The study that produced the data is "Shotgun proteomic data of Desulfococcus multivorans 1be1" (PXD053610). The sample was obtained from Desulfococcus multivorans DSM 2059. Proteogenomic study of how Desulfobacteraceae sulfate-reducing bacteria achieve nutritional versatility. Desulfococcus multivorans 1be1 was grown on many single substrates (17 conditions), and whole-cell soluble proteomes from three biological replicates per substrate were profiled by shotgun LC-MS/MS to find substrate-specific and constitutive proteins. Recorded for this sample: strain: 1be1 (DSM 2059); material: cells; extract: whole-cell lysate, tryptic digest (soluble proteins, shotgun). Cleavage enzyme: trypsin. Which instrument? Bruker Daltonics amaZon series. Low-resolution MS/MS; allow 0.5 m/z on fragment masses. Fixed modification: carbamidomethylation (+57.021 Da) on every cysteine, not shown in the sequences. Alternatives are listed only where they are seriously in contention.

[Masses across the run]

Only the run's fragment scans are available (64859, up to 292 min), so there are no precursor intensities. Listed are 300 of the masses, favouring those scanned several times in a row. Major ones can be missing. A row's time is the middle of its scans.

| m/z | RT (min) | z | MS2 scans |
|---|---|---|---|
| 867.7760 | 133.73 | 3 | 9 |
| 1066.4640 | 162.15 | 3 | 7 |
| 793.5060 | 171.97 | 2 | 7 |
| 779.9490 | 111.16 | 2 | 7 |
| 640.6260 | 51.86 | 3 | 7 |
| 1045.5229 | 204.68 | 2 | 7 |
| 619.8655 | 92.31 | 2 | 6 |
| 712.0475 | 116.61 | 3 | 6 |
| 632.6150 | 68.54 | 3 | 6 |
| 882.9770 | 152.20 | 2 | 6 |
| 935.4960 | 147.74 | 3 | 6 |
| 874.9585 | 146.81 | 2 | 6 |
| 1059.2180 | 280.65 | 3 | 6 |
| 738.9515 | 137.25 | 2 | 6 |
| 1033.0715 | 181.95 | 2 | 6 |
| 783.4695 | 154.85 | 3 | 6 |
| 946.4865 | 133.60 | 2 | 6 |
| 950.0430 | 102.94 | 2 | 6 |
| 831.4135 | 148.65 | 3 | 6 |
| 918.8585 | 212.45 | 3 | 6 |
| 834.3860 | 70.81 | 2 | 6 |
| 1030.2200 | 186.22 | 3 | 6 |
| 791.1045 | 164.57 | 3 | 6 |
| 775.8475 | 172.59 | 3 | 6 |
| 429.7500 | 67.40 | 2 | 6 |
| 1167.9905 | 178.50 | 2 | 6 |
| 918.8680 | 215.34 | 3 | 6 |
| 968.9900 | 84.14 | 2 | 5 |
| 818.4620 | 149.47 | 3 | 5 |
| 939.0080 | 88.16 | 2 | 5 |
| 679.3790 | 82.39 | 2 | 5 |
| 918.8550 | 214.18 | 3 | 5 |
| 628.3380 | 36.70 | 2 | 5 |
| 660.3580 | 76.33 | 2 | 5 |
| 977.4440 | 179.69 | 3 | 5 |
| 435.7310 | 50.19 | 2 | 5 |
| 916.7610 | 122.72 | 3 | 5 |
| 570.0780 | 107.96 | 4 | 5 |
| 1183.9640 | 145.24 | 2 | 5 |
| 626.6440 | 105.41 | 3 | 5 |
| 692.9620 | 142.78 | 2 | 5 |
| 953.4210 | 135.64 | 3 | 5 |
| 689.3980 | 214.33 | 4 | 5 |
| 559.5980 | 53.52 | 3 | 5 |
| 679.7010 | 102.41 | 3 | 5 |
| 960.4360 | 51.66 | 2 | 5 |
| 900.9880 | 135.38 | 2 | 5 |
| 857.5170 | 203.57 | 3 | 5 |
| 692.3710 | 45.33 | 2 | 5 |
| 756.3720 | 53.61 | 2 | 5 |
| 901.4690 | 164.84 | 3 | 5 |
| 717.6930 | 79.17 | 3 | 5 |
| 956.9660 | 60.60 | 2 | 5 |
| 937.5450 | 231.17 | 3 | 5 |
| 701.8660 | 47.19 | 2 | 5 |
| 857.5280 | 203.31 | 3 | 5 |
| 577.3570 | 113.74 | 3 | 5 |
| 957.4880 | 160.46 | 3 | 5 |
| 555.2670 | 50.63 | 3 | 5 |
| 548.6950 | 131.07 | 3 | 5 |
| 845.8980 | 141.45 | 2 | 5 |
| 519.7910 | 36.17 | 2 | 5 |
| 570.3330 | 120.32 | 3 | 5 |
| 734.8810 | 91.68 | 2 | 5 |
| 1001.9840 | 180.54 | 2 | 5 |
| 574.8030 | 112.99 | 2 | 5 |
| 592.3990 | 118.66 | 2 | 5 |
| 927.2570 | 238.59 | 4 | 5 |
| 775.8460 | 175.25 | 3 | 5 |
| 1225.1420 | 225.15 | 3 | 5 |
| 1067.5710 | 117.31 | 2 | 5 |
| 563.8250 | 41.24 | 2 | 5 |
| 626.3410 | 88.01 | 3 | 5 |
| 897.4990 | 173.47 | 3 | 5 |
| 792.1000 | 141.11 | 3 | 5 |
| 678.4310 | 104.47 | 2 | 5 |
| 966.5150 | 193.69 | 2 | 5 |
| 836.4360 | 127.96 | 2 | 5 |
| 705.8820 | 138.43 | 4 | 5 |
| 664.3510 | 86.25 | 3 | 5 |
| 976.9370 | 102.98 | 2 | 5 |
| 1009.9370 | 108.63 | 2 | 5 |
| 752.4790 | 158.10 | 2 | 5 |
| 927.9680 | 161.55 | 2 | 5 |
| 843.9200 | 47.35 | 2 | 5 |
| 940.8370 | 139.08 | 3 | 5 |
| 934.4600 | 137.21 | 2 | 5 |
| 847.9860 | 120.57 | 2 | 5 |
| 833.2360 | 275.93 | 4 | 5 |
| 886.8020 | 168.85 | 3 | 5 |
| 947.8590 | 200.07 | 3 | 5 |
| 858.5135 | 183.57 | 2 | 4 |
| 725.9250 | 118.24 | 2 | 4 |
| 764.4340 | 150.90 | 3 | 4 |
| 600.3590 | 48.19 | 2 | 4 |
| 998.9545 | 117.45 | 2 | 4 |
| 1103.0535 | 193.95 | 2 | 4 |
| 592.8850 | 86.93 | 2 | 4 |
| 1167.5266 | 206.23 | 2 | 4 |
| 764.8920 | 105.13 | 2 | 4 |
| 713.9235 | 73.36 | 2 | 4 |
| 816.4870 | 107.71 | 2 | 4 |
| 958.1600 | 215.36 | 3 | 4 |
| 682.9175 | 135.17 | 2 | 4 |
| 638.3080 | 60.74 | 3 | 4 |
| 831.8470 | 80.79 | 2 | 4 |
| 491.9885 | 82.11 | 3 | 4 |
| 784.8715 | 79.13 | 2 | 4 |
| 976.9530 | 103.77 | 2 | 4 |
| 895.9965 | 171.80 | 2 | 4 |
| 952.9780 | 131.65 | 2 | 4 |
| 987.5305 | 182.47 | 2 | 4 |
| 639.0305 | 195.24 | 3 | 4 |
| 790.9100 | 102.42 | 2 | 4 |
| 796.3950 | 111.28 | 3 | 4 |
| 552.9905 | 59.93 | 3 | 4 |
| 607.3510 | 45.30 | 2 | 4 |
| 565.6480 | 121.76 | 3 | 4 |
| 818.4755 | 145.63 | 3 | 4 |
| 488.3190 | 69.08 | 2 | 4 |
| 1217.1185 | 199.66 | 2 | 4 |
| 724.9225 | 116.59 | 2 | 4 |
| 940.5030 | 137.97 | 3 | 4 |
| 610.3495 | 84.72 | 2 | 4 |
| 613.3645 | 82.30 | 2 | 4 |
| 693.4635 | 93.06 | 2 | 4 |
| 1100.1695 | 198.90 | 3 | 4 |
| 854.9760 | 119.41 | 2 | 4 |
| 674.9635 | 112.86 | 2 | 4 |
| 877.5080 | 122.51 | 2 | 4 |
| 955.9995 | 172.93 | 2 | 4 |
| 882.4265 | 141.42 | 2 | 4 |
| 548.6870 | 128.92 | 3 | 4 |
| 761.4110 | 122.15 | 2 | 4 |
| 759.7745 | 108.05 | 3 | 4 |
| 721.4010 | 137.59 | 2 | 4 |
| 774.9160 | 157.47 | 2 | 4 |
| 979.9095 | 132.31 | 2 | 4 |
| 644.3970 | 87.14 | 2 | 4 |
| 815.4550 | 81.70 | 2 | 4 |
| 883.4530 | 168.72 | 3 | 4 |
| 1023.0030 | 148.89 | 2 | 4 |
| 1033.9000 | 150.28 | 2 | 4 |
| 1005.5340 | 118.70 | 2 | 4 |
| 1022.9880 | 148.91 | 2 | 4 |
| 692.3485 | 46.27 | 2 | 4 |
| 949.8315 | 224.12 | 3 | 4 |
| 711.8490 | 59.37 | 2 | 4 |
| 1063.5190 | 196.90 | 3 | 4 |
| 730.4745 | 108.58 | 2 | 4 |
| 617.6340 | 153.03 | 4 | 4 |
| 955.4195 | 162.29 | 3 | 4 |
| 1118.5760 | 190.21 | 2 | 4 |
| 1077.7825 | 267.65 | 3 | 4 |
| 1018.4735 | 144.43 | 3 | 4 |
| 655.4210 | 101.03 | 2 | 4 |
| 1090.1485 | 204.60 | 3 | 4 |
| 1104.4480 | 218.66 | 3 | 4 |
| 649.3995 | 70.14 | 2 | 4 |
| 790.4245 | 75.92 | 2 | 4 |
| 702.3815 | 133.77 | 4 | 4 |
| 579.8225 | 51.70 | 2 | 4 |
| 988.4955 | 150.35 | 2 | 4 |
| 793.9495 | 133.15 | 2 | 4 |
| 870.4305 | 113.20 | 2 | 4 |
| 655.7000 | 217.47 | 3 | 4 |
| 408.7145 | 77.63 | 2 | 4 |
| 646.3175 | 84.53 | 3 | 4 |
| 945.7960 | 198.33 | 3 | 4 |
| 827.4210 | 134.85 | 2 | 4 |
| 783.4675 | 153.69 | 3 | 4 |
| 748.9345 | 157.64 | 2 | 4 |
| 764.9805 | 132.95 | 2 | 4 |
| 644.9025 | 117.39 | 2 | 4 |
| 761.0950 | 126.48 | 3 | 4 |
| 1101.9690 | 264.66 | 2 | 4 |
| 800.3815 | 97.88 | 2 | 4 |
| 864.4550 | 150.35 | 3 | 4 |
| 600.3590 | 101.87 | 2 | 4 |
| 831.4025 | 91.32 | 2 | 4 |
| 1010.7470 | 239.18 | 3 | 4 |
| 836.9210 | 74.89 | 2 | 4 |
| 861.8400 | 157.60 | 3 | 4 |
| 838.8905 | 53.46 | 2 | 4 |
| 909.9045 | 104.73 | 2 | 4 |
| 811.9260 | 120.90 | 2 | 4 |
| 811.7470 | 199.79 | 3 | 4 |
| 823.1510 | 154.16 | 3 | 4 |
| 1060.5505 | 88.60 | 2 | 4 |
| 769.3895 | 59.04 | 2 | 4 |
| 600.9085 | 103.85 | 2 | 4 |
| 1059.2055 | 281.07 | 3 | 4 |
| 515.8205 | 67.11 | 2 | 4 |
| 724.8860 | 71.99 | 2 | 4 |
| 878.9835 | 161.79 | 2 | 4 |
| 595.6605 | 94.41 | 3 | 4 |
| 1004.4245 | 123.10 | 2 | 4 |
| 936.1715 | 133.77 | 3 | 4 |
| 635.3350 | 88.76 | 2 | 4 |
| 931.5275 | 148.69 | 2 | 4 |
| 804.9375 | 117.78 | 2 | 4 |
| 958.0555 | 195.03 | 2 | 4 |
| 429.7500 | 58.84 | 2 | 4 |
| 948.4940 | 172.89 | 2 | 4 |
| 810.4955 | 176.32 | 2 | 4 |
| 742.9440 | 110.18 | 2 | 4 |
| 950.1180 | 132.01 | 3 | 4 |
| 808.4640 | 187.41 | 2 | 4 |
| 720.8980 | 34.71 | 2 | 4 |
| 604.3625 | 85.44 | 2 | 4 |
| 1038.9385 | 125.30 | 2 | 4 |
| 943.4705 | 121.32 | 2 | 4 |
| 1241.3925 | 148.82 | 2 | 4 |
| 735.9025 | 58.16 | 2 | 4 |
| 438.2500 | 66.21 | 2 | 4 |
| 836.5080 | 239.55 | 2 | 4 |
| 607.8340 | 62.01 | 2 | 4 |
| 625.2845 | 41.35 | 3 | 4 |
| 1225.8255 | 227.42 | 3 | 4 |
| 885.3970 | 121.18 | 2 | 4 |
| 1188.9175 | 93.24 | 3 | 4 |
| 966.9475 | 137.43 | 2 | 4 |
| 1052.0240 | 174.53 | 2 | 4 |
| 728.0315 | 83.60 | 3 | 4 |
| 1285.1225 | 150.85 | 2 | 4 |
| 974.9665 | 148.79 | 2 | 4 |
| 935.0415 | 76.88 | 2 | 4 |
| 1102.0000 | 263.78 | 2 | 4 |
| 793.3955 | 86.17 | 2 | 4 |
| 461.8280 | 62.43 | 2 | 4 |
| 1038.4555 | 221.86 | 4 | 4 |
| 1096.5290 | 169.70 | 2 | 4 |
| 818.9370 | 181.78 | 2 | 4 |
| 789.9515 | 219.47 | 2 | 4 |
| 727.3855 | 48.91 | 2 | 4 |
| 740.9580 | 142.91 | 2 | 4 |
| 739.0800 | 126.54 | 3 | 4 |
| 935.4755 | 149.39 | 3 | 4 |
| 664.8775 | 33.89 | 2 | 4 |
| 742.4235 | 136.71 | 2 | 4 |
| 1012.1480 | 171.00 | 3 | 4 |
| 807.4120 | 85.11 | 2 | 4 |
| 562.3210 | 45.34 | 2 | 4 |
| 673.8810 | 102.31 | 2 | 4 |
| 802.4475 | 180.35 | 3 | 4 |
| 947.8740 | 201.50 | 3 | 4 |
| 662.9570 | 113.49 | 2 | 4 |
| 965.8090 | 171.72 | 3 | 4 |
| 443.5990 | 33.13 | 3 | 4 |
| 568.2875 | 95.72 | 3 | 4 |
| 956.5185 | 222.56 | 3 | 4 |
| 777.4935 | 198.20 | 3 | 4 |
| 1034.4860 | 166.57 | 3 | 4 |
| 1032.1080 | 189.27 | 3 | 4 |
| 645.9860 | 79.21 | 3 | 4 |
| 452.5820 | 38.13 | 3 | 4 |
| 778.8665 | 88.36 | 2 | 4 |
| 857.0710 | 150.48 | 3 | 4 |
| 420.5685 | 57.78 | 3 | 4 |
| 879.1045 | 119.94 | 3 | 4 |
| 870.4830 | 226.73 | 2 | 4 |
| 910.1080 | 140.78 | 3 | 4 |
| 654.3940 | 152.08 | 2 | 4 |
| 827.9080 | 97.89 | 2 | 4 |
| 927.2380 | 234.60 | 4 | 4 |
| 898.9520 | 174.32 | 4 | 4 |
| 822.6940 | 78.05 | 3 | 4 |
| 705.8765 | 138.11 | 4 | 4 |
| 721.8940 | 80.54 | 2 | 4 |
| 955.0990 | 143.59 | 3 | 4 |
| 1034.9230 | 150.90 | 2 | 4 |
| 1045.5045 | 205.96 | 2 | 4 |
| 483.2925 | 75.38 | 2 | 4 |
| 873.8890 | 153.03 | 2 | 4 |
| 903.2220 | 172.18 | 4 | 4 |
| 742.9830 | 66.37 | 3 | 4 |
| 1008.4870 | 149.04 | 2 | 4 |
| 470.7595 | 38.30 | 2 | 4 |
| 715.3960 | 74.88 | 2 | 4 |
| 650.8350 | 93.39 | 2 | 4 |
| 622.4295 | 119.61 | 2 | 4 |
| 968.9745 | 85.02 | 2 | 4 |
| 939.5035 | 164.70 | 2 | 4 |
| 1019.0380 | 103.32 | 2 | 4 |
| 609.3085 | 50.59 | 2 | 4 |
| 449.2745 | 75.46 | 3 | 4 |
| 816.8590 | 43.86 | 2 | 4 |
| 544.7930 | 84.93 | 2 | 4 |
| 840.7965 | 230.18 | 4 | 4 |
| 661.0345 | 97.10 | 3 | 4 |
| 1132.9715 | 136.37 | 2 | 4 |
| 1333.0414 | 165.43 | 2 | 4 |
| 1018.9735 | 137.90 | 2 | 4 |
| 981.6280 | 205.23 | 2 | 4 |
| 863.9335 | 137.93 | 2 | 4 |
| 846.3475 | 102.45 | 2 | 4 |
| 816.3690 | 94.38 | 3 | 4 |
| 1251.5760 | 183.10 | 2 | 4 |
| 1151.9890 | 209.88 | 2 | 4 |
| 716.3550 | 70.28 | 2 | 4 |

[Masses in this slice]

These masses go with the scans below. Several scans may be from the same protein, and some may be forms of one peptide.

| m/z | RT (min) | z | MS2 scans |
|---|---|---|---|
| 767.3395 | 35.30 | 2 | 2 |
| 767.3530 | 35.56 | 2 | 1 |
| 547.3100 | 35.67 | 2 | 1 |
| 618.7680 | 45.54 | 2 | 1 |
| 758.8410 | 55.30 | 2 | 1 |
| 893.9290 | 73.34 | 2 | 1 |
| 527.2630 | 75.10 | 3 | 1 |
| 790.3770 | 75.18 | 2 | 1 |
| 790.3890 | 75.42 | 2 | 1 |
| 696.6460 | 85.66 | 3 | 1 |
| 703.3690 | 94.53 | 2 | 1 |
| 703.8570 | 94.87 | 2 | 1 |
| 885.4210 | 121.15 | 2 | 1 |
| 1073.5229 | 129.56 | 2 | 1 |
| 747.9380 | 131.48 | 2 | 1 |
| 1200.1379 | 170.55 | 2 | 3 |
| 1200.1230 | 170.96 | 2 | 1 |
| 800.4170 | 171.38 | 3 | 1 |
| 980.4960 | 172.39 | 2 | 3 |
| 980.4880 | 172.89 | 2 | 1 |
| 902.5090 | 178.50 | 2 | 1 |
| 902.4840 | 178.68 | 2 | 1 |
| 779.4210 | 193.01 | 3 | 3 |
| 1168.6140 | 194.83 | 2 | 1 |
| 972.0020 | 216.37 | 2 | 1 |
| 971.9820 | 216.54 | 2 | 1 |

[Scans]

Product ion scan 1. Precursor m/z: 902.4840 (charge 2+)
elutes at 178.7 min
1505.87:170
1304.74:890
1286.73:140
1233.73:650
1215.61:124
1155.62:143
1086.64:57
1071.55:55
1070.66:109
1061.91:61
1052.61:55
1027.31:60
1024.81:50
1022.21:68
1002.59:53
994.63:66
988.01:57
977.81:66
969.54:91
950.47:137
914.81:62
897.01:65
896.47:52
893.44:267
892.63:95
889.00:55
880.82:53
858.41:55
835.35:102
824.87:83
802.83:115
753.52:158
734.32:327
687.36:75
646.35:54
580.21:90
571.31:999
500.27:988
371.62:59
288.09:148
Likeliest peptide: AQVPLAEFLTYAPDLR
Posterior probability: 0.99
Source protein: Elongation factor G (dsmv_2789, S7V3A1)
Identified fragments: y(2) at 288.09, y(4) at 500.27, y(5) at 571.31, y(6) at 734.32, y(7) at 835.35, y(13) at 1505.87, y(13) 2+ at 753.52, y(14) 2+ at 802.83, b(6) at 580.21, b(9) at 969.54, b(10) at 1070.66, b(11) at 1233.73, b(12) at 1304.74, b(10)-H2O at 1052.61, b(11)-H2O at 1215.61, b(12)-H2O at 1286.73, parent-H2O 2+ at 893.44, b(10) 13C at 1071.55

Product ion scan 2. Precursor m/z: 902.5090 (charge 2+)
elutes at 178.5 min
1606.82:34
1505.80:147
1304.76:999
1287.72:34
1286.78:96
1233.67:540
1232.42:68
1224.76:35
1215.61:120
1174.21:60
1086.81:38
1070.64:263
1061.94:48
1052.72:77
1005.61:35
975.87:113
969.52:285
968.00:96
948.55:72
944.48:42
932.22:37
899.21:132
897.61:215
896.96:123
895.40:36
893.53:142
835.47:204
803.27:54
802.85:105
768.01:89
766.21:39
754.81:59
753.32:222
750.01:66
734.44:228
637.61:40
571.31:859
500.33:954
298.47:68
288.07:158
The same precursor as scan 1 and at about the same time. The peaks in common include scan 1's y(2), y(4), y(5), y(6), y(7), y(13), y(13) 2+ and y(14) 2+.
Likeliest peptide: AQVPLAEFLTYAPDLR
Posterior probability: 0.99
Source protein: Elongation factor G (dsmv_2789, S7V3A1)
Identified fragments: y(2) at 288.07, y(4) at 500.33, y(5) at 571.31, y(6) at 734.44, y(7) at 835.47, y(8) at 948.55, y(10) at 1224.76, y(13) at 1505.80, y(13) 2+ at 753.32, y(14) 2+ at 802.85, b(9) at 969.52, b(10) at 1070.64, b(11) at 1233.67, b(12) at 1304.76, b(10)-H2O at 1052.72, b(11)-H2O at 1215.61, b(12)-H2O at 1286.78, parent-H2O 2+ at 893.53

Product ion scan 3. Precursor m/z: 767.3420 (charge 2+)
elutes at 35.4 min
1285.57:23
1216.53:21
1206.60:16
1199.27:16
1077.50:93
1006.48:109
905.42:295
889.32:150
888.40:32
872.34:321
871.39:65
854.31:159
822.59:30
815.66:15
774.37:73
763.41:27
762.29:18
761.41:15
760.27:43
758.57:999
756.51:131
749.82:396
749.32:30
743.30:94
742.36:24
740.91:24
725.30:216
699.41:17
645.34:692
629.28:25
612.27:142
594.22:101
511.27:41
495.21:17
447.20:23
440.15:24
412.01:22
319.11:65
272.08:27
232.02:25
Likeliest peptide: QQAEATMEPTQSGR
Posterior probability: 0.99
Source protein: Heat shock protein Hsp20 (dsmv_2692, S7V3F3)
Identified fragments: y(2) at 232.02, y(3) at 319.11, y(4) at 447.20, y(6) at 645.34, y(7) at 774.37, y(8) at 905.42, y(9) at 1006.48, y(10) at 1077.50, b(6) at 629.28, b(7) at 760.27, b(8) at 889.32, y(7)-H2O at 756.51, y(8)-NH3 at 888.40, b(4)-NH3 at 440.15, b(5)-NH3 at 511.27, b(6)-NH3 at 612.27, b(7)-H2O at 742.36, b(7)-NH3 at 743.30, b(8)-H2O at 871.39, b(8)-NH3 at 872.34, b(12)-NH3 at 1285.57, parent-H2O 2+ at 758.57, b(7) 13C at 761.41

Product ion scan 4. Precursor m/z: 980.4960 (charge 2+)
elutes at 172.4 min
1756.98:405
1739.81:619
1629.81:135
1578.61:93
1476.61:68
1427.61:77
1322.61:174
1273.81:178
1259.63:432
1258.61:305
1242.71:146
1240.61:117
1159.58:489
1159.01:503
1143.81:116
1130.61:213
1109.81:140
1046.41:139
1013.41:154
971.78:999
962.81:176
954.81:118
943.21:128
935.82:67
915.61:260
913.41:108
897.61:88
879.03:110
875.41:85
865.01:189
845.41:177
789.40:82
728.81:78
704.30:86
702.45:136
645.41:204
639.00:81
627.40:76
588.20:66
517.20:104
Likeliest peptide: QAAITSDLMDIVGGAEALKG
Posterior probability: 0.99
Source protein: ATP synthase gamma chain (atpG, S7TQY4)
Identified fragments: y(5) at 517.20, y(6) at 588.20, y(7) at 645.41, y(8) at 702.45, y(13) at 1273.81, y(17) 2+ at 845.41, b(10) at 1046.41, b(11) at 1159.58, b(12) at 1258.61, b(18) at 1756.98, b(19) 2+ at 943.21, y(7)-H2O at 627.40, y(10)-NH3 at 897.61, b(9)-H2O at 913.41, b(12)-H2O at 1240.61, b(18)-NH3 at 1739.81, parent-H2O 2+ at 971.78

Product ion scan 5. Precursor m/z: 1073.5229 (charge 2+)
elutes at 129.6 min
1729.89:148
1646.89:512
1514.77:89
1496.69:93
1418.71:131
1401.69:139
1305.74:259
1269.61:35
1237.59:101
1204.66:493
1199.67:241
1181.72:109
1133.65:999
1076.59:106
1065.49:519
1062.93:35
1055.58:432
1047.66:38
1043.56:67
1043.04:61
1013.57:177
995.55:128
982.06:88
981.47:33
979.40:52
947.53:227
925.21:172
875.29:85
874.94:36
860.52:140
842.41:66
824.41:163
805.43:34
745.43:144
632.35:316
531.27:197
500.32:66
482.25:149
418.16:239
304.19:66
Likeliest peptide: SPITTPMLTAGESDLTLNER
Posterior probability: 0.99
Source protein: TsaA-like domain-containing protein (dsmv_2471, S7V5L0)
Identified fragments: y(2) at 304.19, y(3) at 418.16, y(4) at 531.27, y(5) at 632.35, y(6) at 745.43, y(7) at 860.52, y(8) at 947.53, y(9) at 1076.59, y(10) at 1133.65, y(11) at 1204.66, y(12) at 1305.74, y(13) at 1418.71, y(15) at 1646.89, y(17) 2+ at 925.21, y(18) 2+ at 981.47, b(5) at 500.32, b(10) at 1013.57, b(12) at 1199.67, b(14) at 1401.69, b(15) at 1514.77, y(7)-H2O at 842.41, y(16)-H2O at 1729.89, b(5)-H2O at 482.25, b(10)-H2O at 995.55, b(12)-H2O at 1181.72, b(13)-NH3 at 1269.61, b(15)-H2O at 1496.69, parent-NH3 2+ at 1065.49

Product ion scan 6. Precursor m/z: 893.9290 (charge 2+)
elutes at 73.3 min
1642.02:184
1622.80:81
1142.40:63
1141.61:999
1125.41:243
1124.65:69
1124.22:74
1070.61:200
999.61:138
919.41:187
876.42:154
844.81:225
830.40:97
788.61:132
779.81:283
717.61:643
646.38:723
Likeliest peptide: VMSTTNYAMAAGGASAGVK
Posterior probability: 0.90
Source protein: Regulatory protein, FmdB family (dsmv_2336, S7V8G2)
Identified fragments: y(8) at 646.38, y(9) at 717.61, y(10) at 788.61, y(11) at 919.41, y(18) 2+ at 844.81, b(9) at 999.61, b(10) at 1070.61, b(11) at 1141.61, b(11)-NH3 at 1124.65, b(18)-H2O at 1622.80

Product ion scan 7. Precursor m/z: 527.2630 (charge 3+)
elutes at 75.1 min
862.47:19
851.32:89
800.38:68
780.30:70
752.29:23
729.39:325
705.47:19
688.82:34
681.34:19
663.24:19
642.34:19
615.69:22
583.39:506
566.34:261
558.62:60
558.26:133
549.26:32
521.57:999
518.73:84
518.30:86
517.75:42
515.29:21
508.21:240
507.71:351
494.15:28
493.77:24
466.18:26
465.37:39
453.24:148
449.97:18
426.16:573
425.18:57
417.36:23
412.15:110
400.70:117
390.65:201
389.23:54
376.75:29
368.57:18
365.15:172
Likeliest peptide: AEHDIDVAYTNFGK
Posterior probability: 0.99
Source protein: ATP synthase gamma chain (atpG, S7TQY4)
Identified fragments: y(4) at 465.37, y(6) at 729.39, y(6) 2+ at 365.15, y(7) at 800.38, y(7) 2+ at 400.70, b(4) at 453.24, b(6) at 681.34, b(7) at 780.30, b(7) 2+ at 390.65, b(8) at 851.32, b(8) 2+ at 426.16, b(10) 2+ at 558.26, b(12) 2+ at 688.82, b(8)-H2O 2+ at 417.36, a(4) at 425.18, y(9) 2+ or b(9) 2+ at 507.71, y(5) or b(5) at 566.34, parent-H2O 3+ at 521.57

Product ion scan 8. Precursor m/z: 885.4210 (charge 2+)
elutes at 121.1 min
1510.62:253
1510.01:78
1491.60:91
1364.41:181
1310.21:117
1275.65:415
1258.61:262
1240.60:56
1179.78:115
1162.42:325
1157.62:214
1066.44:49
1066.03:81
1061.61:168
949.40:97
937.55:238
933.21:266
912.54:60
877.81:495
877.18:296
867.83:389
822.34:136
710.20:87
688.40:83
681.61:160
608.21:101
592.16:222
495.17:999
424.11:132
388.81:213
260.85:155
Likeliest peptide: ACNDMIENLTLAYNK
Posterior probability: 0.99
Source protein: ATP synthase gamma chain (atpG, S7TQY4)
Identified fragments: y(2) at 260.85, y(3) at 424.11, y(4) at 495.17, y(5) at 608.21, y(7) at 822.34, b(5) at 592.16, b(9) at 1061.61, b(10) at 1162.42, b(11) at 1275.65, b(6)-NH3 at 688.40, b(11)-NH3 at 1258.61, b(13)-H2O at 1491.60, parent-NH3 2+ at 877.18

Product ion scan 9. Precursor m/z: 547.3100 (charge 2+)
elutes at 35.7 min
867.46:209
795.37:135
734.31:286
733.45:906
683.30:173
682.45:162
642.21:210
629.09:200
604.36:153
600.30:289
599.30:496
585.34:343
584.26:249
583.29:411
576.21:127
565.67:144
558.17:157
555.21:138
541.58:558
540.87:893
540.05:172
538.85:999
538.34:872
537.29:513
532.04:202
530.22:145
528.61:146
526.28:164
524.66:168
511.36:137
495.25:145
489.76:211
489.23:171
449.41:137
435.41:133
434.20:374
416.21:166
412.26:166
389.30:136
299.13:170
Likeliest peptide: NIALVGHGGAGK
Posterior probability: 0.90
Source protein: Elongation factor G (dsmv_2789, S7V3A1)
Identified fragments: y(5) at 389.30, y(6) at 526.28, y(7) at 583.29, y(8) at 682.45, y(9) at 795.37, y(10) 2+ at 434.20, b(3) at 299.13, b(4) at 412.26, b(5) at 511.36, parent-H2O 2+ at 538.34

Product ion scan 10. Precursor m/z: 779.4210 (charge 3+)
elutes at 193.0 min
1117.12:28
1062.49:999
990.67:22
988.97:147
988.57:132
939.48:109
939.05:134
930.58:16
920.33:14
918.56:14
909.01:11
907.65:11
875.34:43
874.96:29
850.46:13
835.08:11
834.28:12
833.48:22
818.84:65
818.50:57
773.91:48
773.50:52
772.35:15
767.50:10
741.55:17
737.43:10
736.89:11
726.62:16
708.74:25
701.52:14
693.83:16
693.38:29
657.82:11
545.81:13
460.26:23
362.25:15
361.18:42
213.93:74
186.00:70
Likeliest peptide: NVFVQLYSALLETSTSEHAAR
Posterior probability: 0.90
Source protein: ATP synthase gamma chain (atpG, S7TQY4)
Identified fragments: y(13) 2+ at 693.38, y(15) 2+ at 818.84, y(16) 2+ at 875.34, y(17) 2+ at 939.05, y(18) 2+ at 988.97, y(19) 2+ at 1062.49, y(19) 3+ at 708.74, b(2) at 213.93, b(3) at 361.18, b(4) at 460.26, a(2) at 186.00, parent-H2O 3+ at 773.50

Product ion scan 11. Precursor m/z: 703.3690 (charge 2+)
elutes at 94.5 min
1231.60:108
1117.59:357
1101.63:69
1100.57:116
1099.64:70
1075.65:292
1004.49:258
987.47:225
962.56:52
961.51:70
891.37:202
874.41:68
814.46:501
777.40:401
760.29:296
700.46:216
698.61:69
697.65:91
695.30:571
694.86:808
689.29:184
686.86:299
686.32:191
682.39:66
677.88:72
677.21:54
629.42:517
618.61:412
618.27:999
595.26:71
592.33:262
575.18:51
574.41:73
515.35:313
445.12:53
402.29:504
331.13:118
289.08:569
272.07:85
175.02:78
Likeliest peptide: GLCGGFNANLINR
Posterior probability: 0.99
Source protein: ATP synthase gamma chain (atpG, S7TQY4)
Identified fragments: y(1) at 175.02, y(2) at 289.08, y(3) at 402.29, y(4) at 515.35, y(5) at 629.42, y(6) at 700.46, y(7) at 814.46, y(8) at 961.51, y(10) at 1075.65, y(11) 2+ at 618.27, b(3) at 331.13, b(5) at 445.12, b(6) at 592.33, b(8) at 777.40, b(9) at 891.37, b(10) at 1004.49, b(11) at 1117.59, b(12) at 1231.60, y(2)-NH3 at 272.07, y(6)-H2O at 682.39, b(6)-H2O at 574.41, b(7)-NH3 at 689.29, b(8)-NH3 at 760.29, b(9)-NH3 at 874.41, b(10)-NH3 at 987.47, b(11)-H2O at 1099.64, b(11)-NH3 at 1100.57, parent-NH3 2+ at 695.30, y(8) 13C at 962.56, b(11)-NH3 13C at 1101.63

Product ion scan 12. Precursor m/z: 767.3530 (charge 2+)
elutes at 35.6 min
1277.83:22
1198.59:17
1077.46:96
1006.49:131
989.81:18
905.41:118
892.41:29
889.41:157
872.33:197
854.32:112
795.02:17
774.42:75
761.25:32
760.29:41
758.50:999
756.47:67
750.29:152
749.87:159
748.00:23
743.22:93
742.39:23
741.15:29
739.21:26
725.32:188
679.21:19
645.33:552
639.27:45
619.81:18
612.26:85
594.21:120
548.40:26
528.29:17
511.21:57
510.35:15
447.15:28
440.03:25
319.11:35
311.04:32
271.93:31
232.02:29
The same precursor as scan 3 and at about the same time. The peaks in common include that scan's y(2), y(3), y(4), y(6), y(7), y(8), y(9) and y(10).
Likeliest peptide: QQAEATMEPTQSGR
Posterior probability: 0.99
Source protein: Heat shock protein Hsp20 (dsmv_2692, S7V3F3)
Identified fragments: y(2) at 232.02, y(3) at 319.11, y(4) at 447.15, y(5) at 548.40, y(6) at 645.33, y(7) at 774.42, y(8) at 905.41, y(9) at 1006.49, y(10) at 1077.46, y(12) 2+ at 639.27, b(5) at 528.29, b(7) at 760.29, b(8) at 889.41, y(7)-H2O at 756.47, b(3)-NH3 at 311.04, b(4)-NH3 at 440.03, b(5)-NH3 at 511.21, b(6)-NH3 at 612.26, b(7)-NH3 at 743.22, b(8)-NH3 at 872.33, b(11)-NH3 at 1198.59, parent-H2O 2+ at 758.50

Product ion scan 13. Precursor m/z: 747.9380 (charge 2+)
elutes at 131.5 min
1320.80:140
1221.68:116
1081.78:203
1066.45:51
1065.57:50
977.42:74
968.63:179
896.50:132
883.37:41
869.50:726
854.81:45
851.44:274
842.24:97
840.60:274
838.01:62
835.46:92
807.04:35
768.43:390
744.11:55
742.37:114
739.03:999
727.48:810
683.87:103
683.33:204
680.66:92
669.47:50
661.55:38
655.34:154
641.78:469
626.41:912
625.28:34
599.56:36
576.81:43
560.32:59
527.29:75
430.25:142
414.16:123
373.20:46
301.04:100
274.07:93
Likeliest peptide: NDAILQLTPVGVVR
Posterior probability: 0.99
Source protein: TsaA-like domain-containing protein (dsmv_2471, S7V5L0)
Identified fragments: y(2) at 274.07, y(3) at 373.20, y(4) at 430.25, y(6) at 626.41, y(7) at 727.48, y(8) at 840.60, y(9) at 968.63, y(10) at 1081.78, b(3) at 301.04, b(4) at 414.16, b(5) at 527.29, b(6) at 655.34, b(7) at 768.43, b(8) at 869.50, b(10) at 1065.57, b(12) at 1221.68, b(13) at 1320.80, b(8)-H2O at 851.44, parent-H2O 2+ at 739.03

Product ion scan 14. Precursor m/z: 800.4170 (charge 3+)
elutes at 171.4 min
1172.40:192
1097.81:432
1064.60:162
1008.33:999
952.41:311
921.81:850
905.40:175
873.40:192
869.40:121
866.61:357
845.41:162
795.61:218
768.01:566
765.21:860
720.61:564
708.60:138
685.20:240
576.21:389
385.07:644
Likeliest peptide: FSEVLGSLAENAGEEASPLLIPR
Posterior probability: 0.90
Source protein: ATP synthase gamma chain (atpG, S7TQY4)
Identified fragments: y(3) at 385.07, y(6) at 708.60, y(7) at 795.61, y(8) at 866.61, b(5) at 576.21, b(7) at 720.61, b(20) 2+ at 1008.33, b(21) 2+ at 1064.60

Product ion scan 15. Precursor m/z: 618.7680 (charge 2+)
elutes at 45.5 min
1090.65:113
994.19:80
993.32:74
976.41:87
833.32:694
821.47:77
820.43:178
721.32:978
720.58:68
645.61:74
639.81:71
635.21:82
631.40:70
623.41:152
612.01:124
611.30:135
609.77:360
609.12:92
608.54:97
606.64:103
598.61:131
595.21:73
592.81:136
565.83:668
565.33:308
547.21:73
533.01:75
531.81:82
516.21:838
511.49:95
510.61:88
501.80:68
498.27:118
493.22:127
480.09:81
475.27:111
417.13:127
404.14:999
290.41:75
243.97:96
Likeliest peptide: TDEAVDMACPK
Posterior probability: 0.99
Source protein: Regulatory protein, FmdB family (dsmv_2336, S7V8G2)
Identified fragments: y(3) at 404.14, y(4) at 475.27, y(6) at 721.32, y(7) at 820.43, b(4) at 417.13, b(5) at 516.21, b(6) at 631.40, b(8) at 833.32, b(9) at 993.32, y(9)-H2O 2+ at 501.80, b(5)-H2O at 498.27, parent-H2O 2+ at 609.77, y(7) 13C at 821.47

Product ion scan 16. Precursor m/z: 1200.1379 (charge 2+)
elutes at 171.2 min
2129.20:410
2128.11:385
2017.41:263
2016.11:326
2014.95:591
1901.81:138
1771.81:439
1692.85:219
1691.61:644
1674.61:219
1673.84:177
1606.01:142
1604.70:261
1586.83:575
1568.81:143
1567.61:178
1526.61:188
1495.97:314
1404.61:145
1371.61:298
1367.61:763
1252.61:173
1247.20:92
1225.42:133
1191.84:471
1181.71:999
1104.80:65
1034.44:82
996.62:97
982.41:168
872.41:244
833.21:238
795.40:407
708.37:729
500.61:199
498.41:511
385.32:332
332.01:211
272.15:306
The same neutral mass as scan 14, in a different charge state and at about the same time. Recurring here: scan 14's y(3), y(6) and y(7).
Likeliest peptide: FSEVLGSLAENAGEEASPLLIPR
Posterior probability: 0.90
Source protein: ATP synthase gamma chain (atpG, S7TQY4)
Identified fragments: y(2) at 272.15, y(3) at 385.32, y(4) at 498.41, y(6) at 708.37, y(7) at 795.40, y(11) at 1181.71, y(12) at 1252.61, y(14) at 1495.97, b(8) at 833.21, b(14) at 1404.61, b(16) at 1604.70, b(17) at 1691.61, b(19) at 1901.81, b(20) at 2014.95, b(21) at 2128.11, b(16)-H2O at 1586.83, b(17)-H2O at 1673.84, b(17)-NH3 at 1674.61, b(18)-NH3 at 1771.81, b(20) 13C at 2016.11, b(21) 13C at 2129.20

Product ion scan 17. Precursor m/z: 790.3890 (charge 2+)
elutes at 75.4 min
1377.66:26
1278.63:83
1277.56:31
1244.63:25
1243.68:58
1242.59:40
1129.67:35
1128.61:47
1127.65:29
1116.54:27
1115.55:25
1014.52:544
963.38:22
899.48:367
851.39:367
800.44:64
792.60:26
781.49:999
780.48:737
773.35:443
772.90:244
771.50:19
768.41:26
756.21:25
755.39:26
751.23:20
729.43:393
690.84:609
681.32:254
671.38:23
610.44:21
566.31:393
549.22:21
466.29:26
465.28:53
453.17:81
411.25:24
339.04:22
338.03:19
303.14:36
Same neutral mass as scan 7, at another charge and at about the same time. Shared peaks include that scan's b(4), b(6), b(7), b(8), y(4), y(6) and y(7).
Likeliest peptide: AEHDIDVAYTNFGK
Posterior probability: 0.99
Source protein: ATP synthase gamma chain (atpG, S7TQY4)
Identified fragments: y(4) at 465.28, y(6) at 729.43, y(7) at 800.44, y(8) at 899.48, y(9) at 1014.52, y(10) at 1127.65, y(11) at 1242.59, b(4) at 453.17, b(6) at 681.32, b(7) at 780.48, b(8) at 851.39, b(10) at 1115.55, y(5) or b(5) at 566.31, parent-H2O 2+ at 781.49

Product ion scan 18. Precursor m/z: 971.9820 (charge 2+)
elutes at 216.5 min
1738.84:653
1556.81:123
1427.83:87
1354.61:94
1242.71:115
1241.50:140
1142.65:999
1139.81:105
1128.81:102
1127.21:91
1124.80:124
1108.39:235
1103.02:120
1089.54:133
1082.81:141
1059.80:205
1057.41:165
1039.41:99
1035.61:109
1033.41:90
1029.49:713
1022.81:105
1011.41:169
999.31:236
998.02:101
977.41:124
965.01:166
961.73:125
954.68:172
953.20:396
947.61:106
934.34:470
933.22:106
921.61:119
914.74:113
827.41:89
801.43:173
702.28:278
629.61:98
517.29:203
Compared with scan 4, the neutral mass is about 17.03 Da lighter. Recurring here: that scan's y(5) and y(8). Moved by the same mass, divided by the ion's charge: scan 4's b(11) to 1142.65, b(12) to 1241.50, b(19) 2+ to 934.34.
Likeliest peptide: [Gln->pyro-Glu]-QAAITSDLMDIVGGAEALKG
Posterior probability: 0.90
Source protein: ATP synthase gamma chain (atpG, S7TQY4)
Identified fragments: y(5) at 517.29, y(8) at 702.28, y(9) at 801.43, b(11) at 1142.65, b(12) at 1241.50, b(19) 2+ at 934.34, b(10)-H2O at 1011.41, y(10) or b(9) at 914.74, y(11) or b(10) at 1029.49

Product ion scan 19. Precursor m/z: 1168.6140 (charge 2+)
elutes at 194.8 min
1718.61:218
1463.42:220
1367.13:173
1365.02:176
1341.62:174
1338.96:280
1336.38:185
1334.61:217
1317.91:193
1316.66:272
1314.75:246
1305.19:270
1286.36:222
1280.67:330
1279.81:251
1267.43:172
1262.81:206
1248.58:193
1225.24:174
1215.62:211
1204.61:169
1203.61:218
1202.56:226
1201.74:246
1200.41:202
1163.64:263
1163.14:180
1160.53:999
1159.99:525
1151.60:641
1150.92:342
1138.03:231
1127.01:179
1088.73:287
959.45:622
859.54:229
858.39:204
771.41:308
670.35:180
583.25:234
Likeliest peptide: NVFVQLYSALLETSTSEHAAR
Posterior probability: 0.90
Source protein: ATP synthase gamma chain (atpG, S7TQY4)
Identified fragments: y(5) at 583.25, y(6) at 670.35, y(7) at 771.41, y(8) at 858.39, y(9) at 959.45, y(10) at 1088.73, y(11) at 1201.74, y(12) at 1314.75, b(11) at 1248.58, parent-H2O 2+ at 1159.99, parent-NH3 2+ at 1160.53, y(11) 13C at 1202.56

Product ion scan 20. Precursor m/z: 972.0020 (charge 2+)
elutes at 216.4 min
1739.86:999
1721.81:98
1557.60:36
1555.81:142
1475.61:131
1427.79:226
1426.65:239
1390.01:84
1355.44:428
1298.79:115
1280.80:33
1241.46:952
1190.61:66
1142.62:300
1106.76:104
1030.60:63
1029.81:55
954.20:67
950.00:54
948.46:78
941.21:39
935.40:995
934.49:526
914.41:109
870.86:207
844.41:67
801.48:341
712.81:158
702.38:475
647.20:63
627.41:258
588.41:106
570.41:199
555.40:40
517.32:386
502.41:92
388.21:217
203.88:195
Same precursor as scan 18 and at about the same time. Recurring here: that scan's b(11), b(12), b(19) 2+, y(5), y(8) and y(9).
Likeliest peptide: [Gln->pyro-Glu]-QAAITSDLMDIVGGAEALKG
Posterior probability: 0.99
Source protein: ATP synthase gamma chain (atpG, S7TQY4)
Identified fragments: y(2) at 203.88, y(4) at 388.21, y(5) at 517.32, y(6) at 588.41, y(8) at 702.38, y(9) at 801.48, y(15) at 1475.61, b(6) at 555.40, b(11) at 1142.62, b(12) at 1241.46, b(13) at 1298.79, b(14) at 1355.44, b(15) at 1426.65, b(16) at 1555.81, b(18) at 1739.86, b(19) 2+ at 934.49, y(6)-H2O at 570.41, y(7)-H2O at 627.41, b(13)-H2O at 1280.80, b(18)-H2O at 1721.81, b(9) or y(10) at 914.41, b(15) 13C at 1427.79

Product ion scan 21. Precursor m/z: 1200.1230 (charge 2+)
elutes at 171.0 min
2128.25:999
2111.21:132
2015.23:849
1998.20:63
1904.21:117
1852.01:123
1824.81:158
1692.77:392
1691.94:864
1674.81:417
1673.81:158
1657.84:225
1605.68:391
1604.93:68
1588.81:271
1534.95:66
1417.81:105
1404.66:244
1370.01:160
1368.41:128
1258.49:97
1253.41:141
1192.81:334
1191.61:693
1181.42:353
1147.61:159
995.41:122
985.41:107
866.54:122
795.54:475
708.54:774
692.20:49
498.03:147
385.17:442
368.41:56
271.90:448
Same neutral mass as scan 14, at another charge and at about the same time. Recurring here: that scan's y(3), y(6), y(7) and y(8).
Likeliest peptide: FSEVLGSLAENAGEEASPLLIPR
Posterior probability: 0.90
Source protein: ATP synthase gamma chain (atpG, S7TQY4)
Identified fragments: y(2) at 271.90, y(3) at 385.17, y(4) at 498.03, y(6) at 708.54, y(7) at 795.54, y(8) at 866.54, y(9) at 995.41, y(11) at 1181.42, b(11) at 1147.61, b(14) at 1404.66, b(16) at 1604.93, b(17) at 1691.94, b(20) at 2015.23, b(21) at 2128.25, y(3)-NH3 at 368.41, b(13)-NH3 at 1258.49, b(17)-H2O at 1673.81, b(17)-NH3 at 1674.81, b(20)-NH3 at 1998.20, b(21)-NH3 at 2111.21, a(7) at 692.20, parent-H2O 2+ at 1191.61, b(17) 13C at 1692.77

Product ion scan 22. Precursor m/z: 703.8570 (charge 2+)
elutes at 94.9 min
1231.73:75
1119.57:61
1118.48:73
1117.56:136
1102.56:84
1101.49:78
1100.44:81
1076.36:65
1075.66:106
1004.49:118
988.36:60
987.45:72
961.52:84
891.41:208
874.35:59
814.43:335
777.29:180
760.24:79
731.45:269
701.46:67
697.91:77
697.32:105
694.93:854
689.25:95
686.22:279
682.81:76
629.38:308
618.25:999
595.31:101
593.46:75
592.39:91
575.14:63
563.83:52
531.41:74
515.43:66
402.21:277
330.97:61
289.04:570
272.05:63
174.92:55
Likeliest peptide: GLCGGFNANLINR as its M+1 isotope
Posterior probability: 0.99
Source protein: ATP synthase gamma chain (atpG, S7TQY4)
Identified fragments: y(2) at 289.04, y(3) at 402.21, y(4) at 515.43, y(5) at 629.38, y(7) at 814.43, y(8) at 961.52, y(10) at 1075.66, y(11) 2+ at 618.25, b(6) at 592.39, b(8) at 777.29, b(9) at 891.41, b(10) at 1004.49, b(11) at 1117.56, b(12) at 1231.73, y(2)-NH3 at 272.05, b(7)-NH3 at 689.25, b(8)-NH3 at 760.24, b(9)-NH3 at 874.35, b(10)-NH3 at 987.45, b(11)-NH3 at 1100.44, b(11) 13C at 1118.48

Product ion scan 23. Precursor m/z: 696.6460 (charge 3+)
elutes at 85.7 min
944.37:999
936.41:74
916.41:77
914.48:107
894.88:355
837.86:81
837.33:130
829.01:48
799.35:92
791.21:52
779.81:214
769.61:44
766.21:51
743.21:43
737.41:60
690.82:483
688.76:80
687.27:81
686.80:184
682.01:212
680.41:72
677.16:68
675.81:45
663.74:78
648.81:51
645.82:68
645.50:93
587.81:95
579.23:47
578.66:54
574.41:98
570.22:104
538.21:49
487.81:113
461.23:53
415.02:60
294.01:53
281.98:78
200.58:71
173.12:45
Likeliest peptide: VTVDDGSYHTVDSSEMAFK
Posterior probability: 0.99
Source protein: Elongation factor G (dsmv_2789, S7V3A1)
Identified fragments: y(7) at 799.35, y(8) at 914.48, y(14) 2+ at 779.81, y(16) 2+ at 894.88, y(17) 2+ at 944.37, y(18) 3+ at 663.74, b(4) at 415.02, b(9) 2+ at 487.81, b(10) 2+ at 538.21, b(11) 2+ at 587.81, b(12) 2+ at 645.50, b(13) 2+ at 688.76, a(2) at 173.12, b(8) or y(15) 2+ at 837.33, parent-H2O 3+ at 690.82

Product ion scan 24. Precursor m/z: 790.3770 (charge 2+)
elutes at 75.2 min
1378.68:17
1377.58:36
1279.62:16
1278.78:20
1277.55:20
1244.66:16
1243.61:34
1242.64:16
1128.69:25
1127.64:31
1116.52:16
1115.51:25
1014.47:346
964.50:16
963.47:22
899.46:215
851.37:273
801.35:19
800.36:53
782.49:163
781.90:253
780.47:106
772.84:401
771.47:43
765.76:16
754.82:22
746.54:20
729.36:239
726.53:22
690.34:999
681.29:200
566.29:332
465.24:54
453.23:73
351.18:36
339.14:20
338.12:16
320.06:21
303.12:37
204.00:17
Same precursor as scan 17 and at about the same time. Recurring here: that scan's b(8), b(10), y(4), y(6), y(7), y(8), y(9) and y(10).
Likeliest peptide: AEHDIDVAYTNFGK
Posterior probability: 0.99
Source protein: ATP synthase gamma chain (atpG, S7TQY4)
Identified fragments: y(3) at 351.18, y(4) at 465.24, y(6) at 729.36, y(7) at 800.36, y(8) at 899.46, y(9) at 1014.47, y(10) at 1127.64, y(12) 2+ at 690.34, y(13) 2+ at 754.82, b(3) at 338.12, b(4) at 453.23, b(6) at 681.29, b(7) at 780.47, b(8) at 851.37, b(10) at 1115.51, b(3)-H2O at 320.06, y(5) or b(5) at 566.29, y(7) 13C at 801.35, b(10) 13C at 1116.52, y(10) 13C at 1128.69

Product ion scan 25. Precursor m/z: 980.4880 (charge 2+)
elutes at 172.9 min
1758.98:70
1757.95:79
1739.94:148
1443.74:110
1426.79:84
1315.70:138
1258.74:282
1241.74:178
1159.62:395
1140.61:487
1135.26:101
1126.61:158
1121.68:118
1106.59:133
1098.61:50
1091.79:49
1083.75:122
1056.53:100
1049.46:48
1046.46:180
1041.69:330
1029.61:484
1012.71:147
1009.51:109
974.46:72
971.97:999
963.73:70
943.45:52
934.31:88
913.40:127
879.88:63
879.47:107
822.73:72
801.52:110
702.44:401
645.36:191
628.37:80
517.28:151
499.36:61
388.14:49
The same precursor as scan 4. Shared peaks include that scan's b(10), b(11), b(12), y(5), y(7) and y(8).
Likeliest peptide: QAAITSDLMDIVGGAEALKG
Posterior probability: 0.90
Source protein: ATP synthase gamma chain (atpG, S7TQY4)
Identified fragments: y(4) at 388.14, y(5) at 517.28, y(7) at 645.36, y(8) at 702.44, y(9) at 801.52, y(11) at 1029.61, b(10) at 1046.46, b(11) at 1159.62, b(12) at 1258.74, b(13) at 1315.70, b(15) at 1443.74, y(5)-H2O at 499.36, b(9)-H2O at 913.40, b(12)-NH3 at 1241.74, b(15)-NH3 at 1426.79, b(18)-NH3 at 1739.94, y(7)-NH3 or y(13)-H2O 2+ at 628.37, parent-H2O 2+ at 971.97

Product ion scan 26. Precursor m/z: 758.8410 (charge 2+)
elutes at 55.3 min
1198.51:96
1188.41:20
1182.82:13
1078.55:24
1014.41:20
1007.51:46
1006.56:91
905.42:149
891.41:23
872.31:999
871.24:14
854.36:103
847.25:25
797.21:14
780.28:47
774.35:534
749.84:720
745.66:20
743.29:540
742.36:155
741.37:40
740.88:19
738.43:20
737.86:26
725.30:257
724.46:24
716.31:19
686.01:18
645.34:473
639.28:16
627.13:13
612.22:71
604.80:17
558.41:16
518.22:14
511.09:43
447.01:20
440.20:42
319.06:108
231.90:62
Compared with scan 3, this peptide measures about 17.00 Da lighter. Shared peaks include that scan's y(3), y(6), y(7), y(8) and y(9). Moved by the same mass: that scan's b(6) to 612.22, b(7) to 743.29, b(8) to 872.31.
Likeliest peptide: [Gln->pyro-Glu]-QQAEATMEPTQSGR
Posterior probability: 0.99
Source protein: Heat shock protein Hsp20 (dsmv_2692, S7V3F3)
Identified fragments: y(3) at 319.06, y(6) at 645.34, y(7) at 774.35, y(8) at 905.42, y(9) at 1006.56, b(4) at 440.20, b(5) at 511.09, b(6) at 612.22, b(7) at 743.29, b(8) at 872.31, b(11) at 1198.51, y(11)-H2O at 1188.41, b(7)-H2O at 725.30, b(8)-H2O at 854.36, parent-H2O 2+ at 749.84, y(9) 13C at 1007.51

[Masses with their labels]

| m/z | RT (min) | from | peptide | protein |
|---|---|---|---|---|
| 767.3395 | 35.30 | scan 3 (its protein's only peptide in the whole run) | QQAEATMEPTQSGR | Heat shock protein Hsp20 (S7V3F3) (rests on one peptide) |
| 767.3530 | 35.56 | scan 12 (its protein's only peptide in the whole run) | QQAEATMEPTQSGR | Heat shock protein Hsp20 (S7V3F3) (rests on one peptide) |
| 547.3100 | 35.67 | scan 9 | NIALVGHGGAGK | Elongation factor G (S7V3A1) |
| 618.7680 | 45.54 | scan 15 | TDEAVDMACPK | Regulatory protein, FmdB family (S7V8G2) |
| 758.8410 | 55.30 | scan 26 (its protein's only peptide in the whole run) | [Gln->pyro-Glu]-QQAEATMEPTQSGR | Heat shock protein Hsp20 (S7V3F3) (rests on one peptide) |
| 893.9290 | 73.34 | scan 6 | VMSTTNYAMAAGGASAGVK | Regulatory protein, FmdB family (S7V8G2) |
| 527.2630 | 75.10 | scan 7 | AEHDIDVAYTNFGK | atpG |
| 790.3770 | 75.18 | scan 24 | AEHDIDVAYTNFGK | atpG |
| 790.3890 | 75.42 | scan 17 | AEHDIDVAYTNFGK | atpG |
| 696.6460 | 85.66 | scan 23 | VTVDDGSYHTVDSSEMAFK | Elongation factor G (S7V3A1) |
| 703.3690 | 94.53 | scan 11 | GLCGGFNANLINR | atpG |
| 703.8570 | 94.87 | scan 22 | GLCGGFNANLINR as its M+1 isotope | atpG |
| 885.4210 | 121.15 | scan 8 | ACNDMIENLTLAYNK | atpG |
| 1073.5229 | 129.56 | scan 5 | SPITTPMLTAGESDLTLNER | TsaA-like domain-containing protein (S7V5L0) |
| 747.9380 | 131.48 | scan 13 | NDAILQLTPVGVVR | TsaA-like domain-containing protein (S7V5L0) |
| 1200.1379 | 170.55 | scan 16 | FSEVLGSLAENAGEEASPLLIPR | atpG |
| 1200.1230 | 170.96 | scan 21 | FSEVLGSLAENAGEEASPLLIPR | atpG |
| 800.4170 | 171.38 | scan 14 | FSEVLGSLAENAGEEASPLLIPR | atpG |
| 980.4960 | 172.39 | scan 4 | QAAITSDLMDIVGGAEALKG | atpG |
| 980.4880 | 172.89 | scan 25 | QAAITSDLMDIVGGAEALKG | atpG |
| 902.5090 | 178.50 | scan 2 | AQVPLAEFLTYAPDLR | Elongation factor G (S7V3A1) |
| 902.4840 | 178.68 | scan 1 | AQVPLAEFLTYAPDLR | Elongation factor G (S7V3A1) |
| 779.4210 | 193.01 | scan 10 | NVFVQLYSALLETSTSEHAAR | atpG |
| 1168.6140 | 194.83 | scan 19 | NVFVQLYSALLETSTSEHAAR | atpG |
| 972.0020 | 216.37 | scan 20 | [Gln->pyro-Glu]-QAAITSDLMDIVGGAEALKG | atpG |
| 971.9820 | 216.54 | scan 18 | [Gln->pyro-Glu]-QAAITSDLMDIVGGAEALKG | atpG |

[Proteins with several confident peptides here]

- Scans 1, 2, 9 and 23: 3 peptides of Elongation factor G (dsmv_2789, S7V3A1). These scans cover residues 10-21, 560-578 and 640-655 of its 691 residues.
- Scans 4, 7, 8, 10, 11, 14, 16, 17, 18, 19, 20, 21, 22, 24 and 25: 6 peptides of ATP synthase gamma chain (atpG, S7TQY4). These scans cover residues 49-71, 87-99, 108-121, 231-251, 261-275 and 278-297 of its 297 residues.
- Scans 5 and 13: 2 peptides of TsaA-like domain-containing protein (dsmv_2471, S7V5L0). These scans cover residues 7-40 of its 181 residues.
- Scans 6 and 15: 2 peptides of Regulatory protein, FmdB family (dsmv_2336, S7V8G2). These scans cover residues 22-32 and 41-59 of its 80 residues.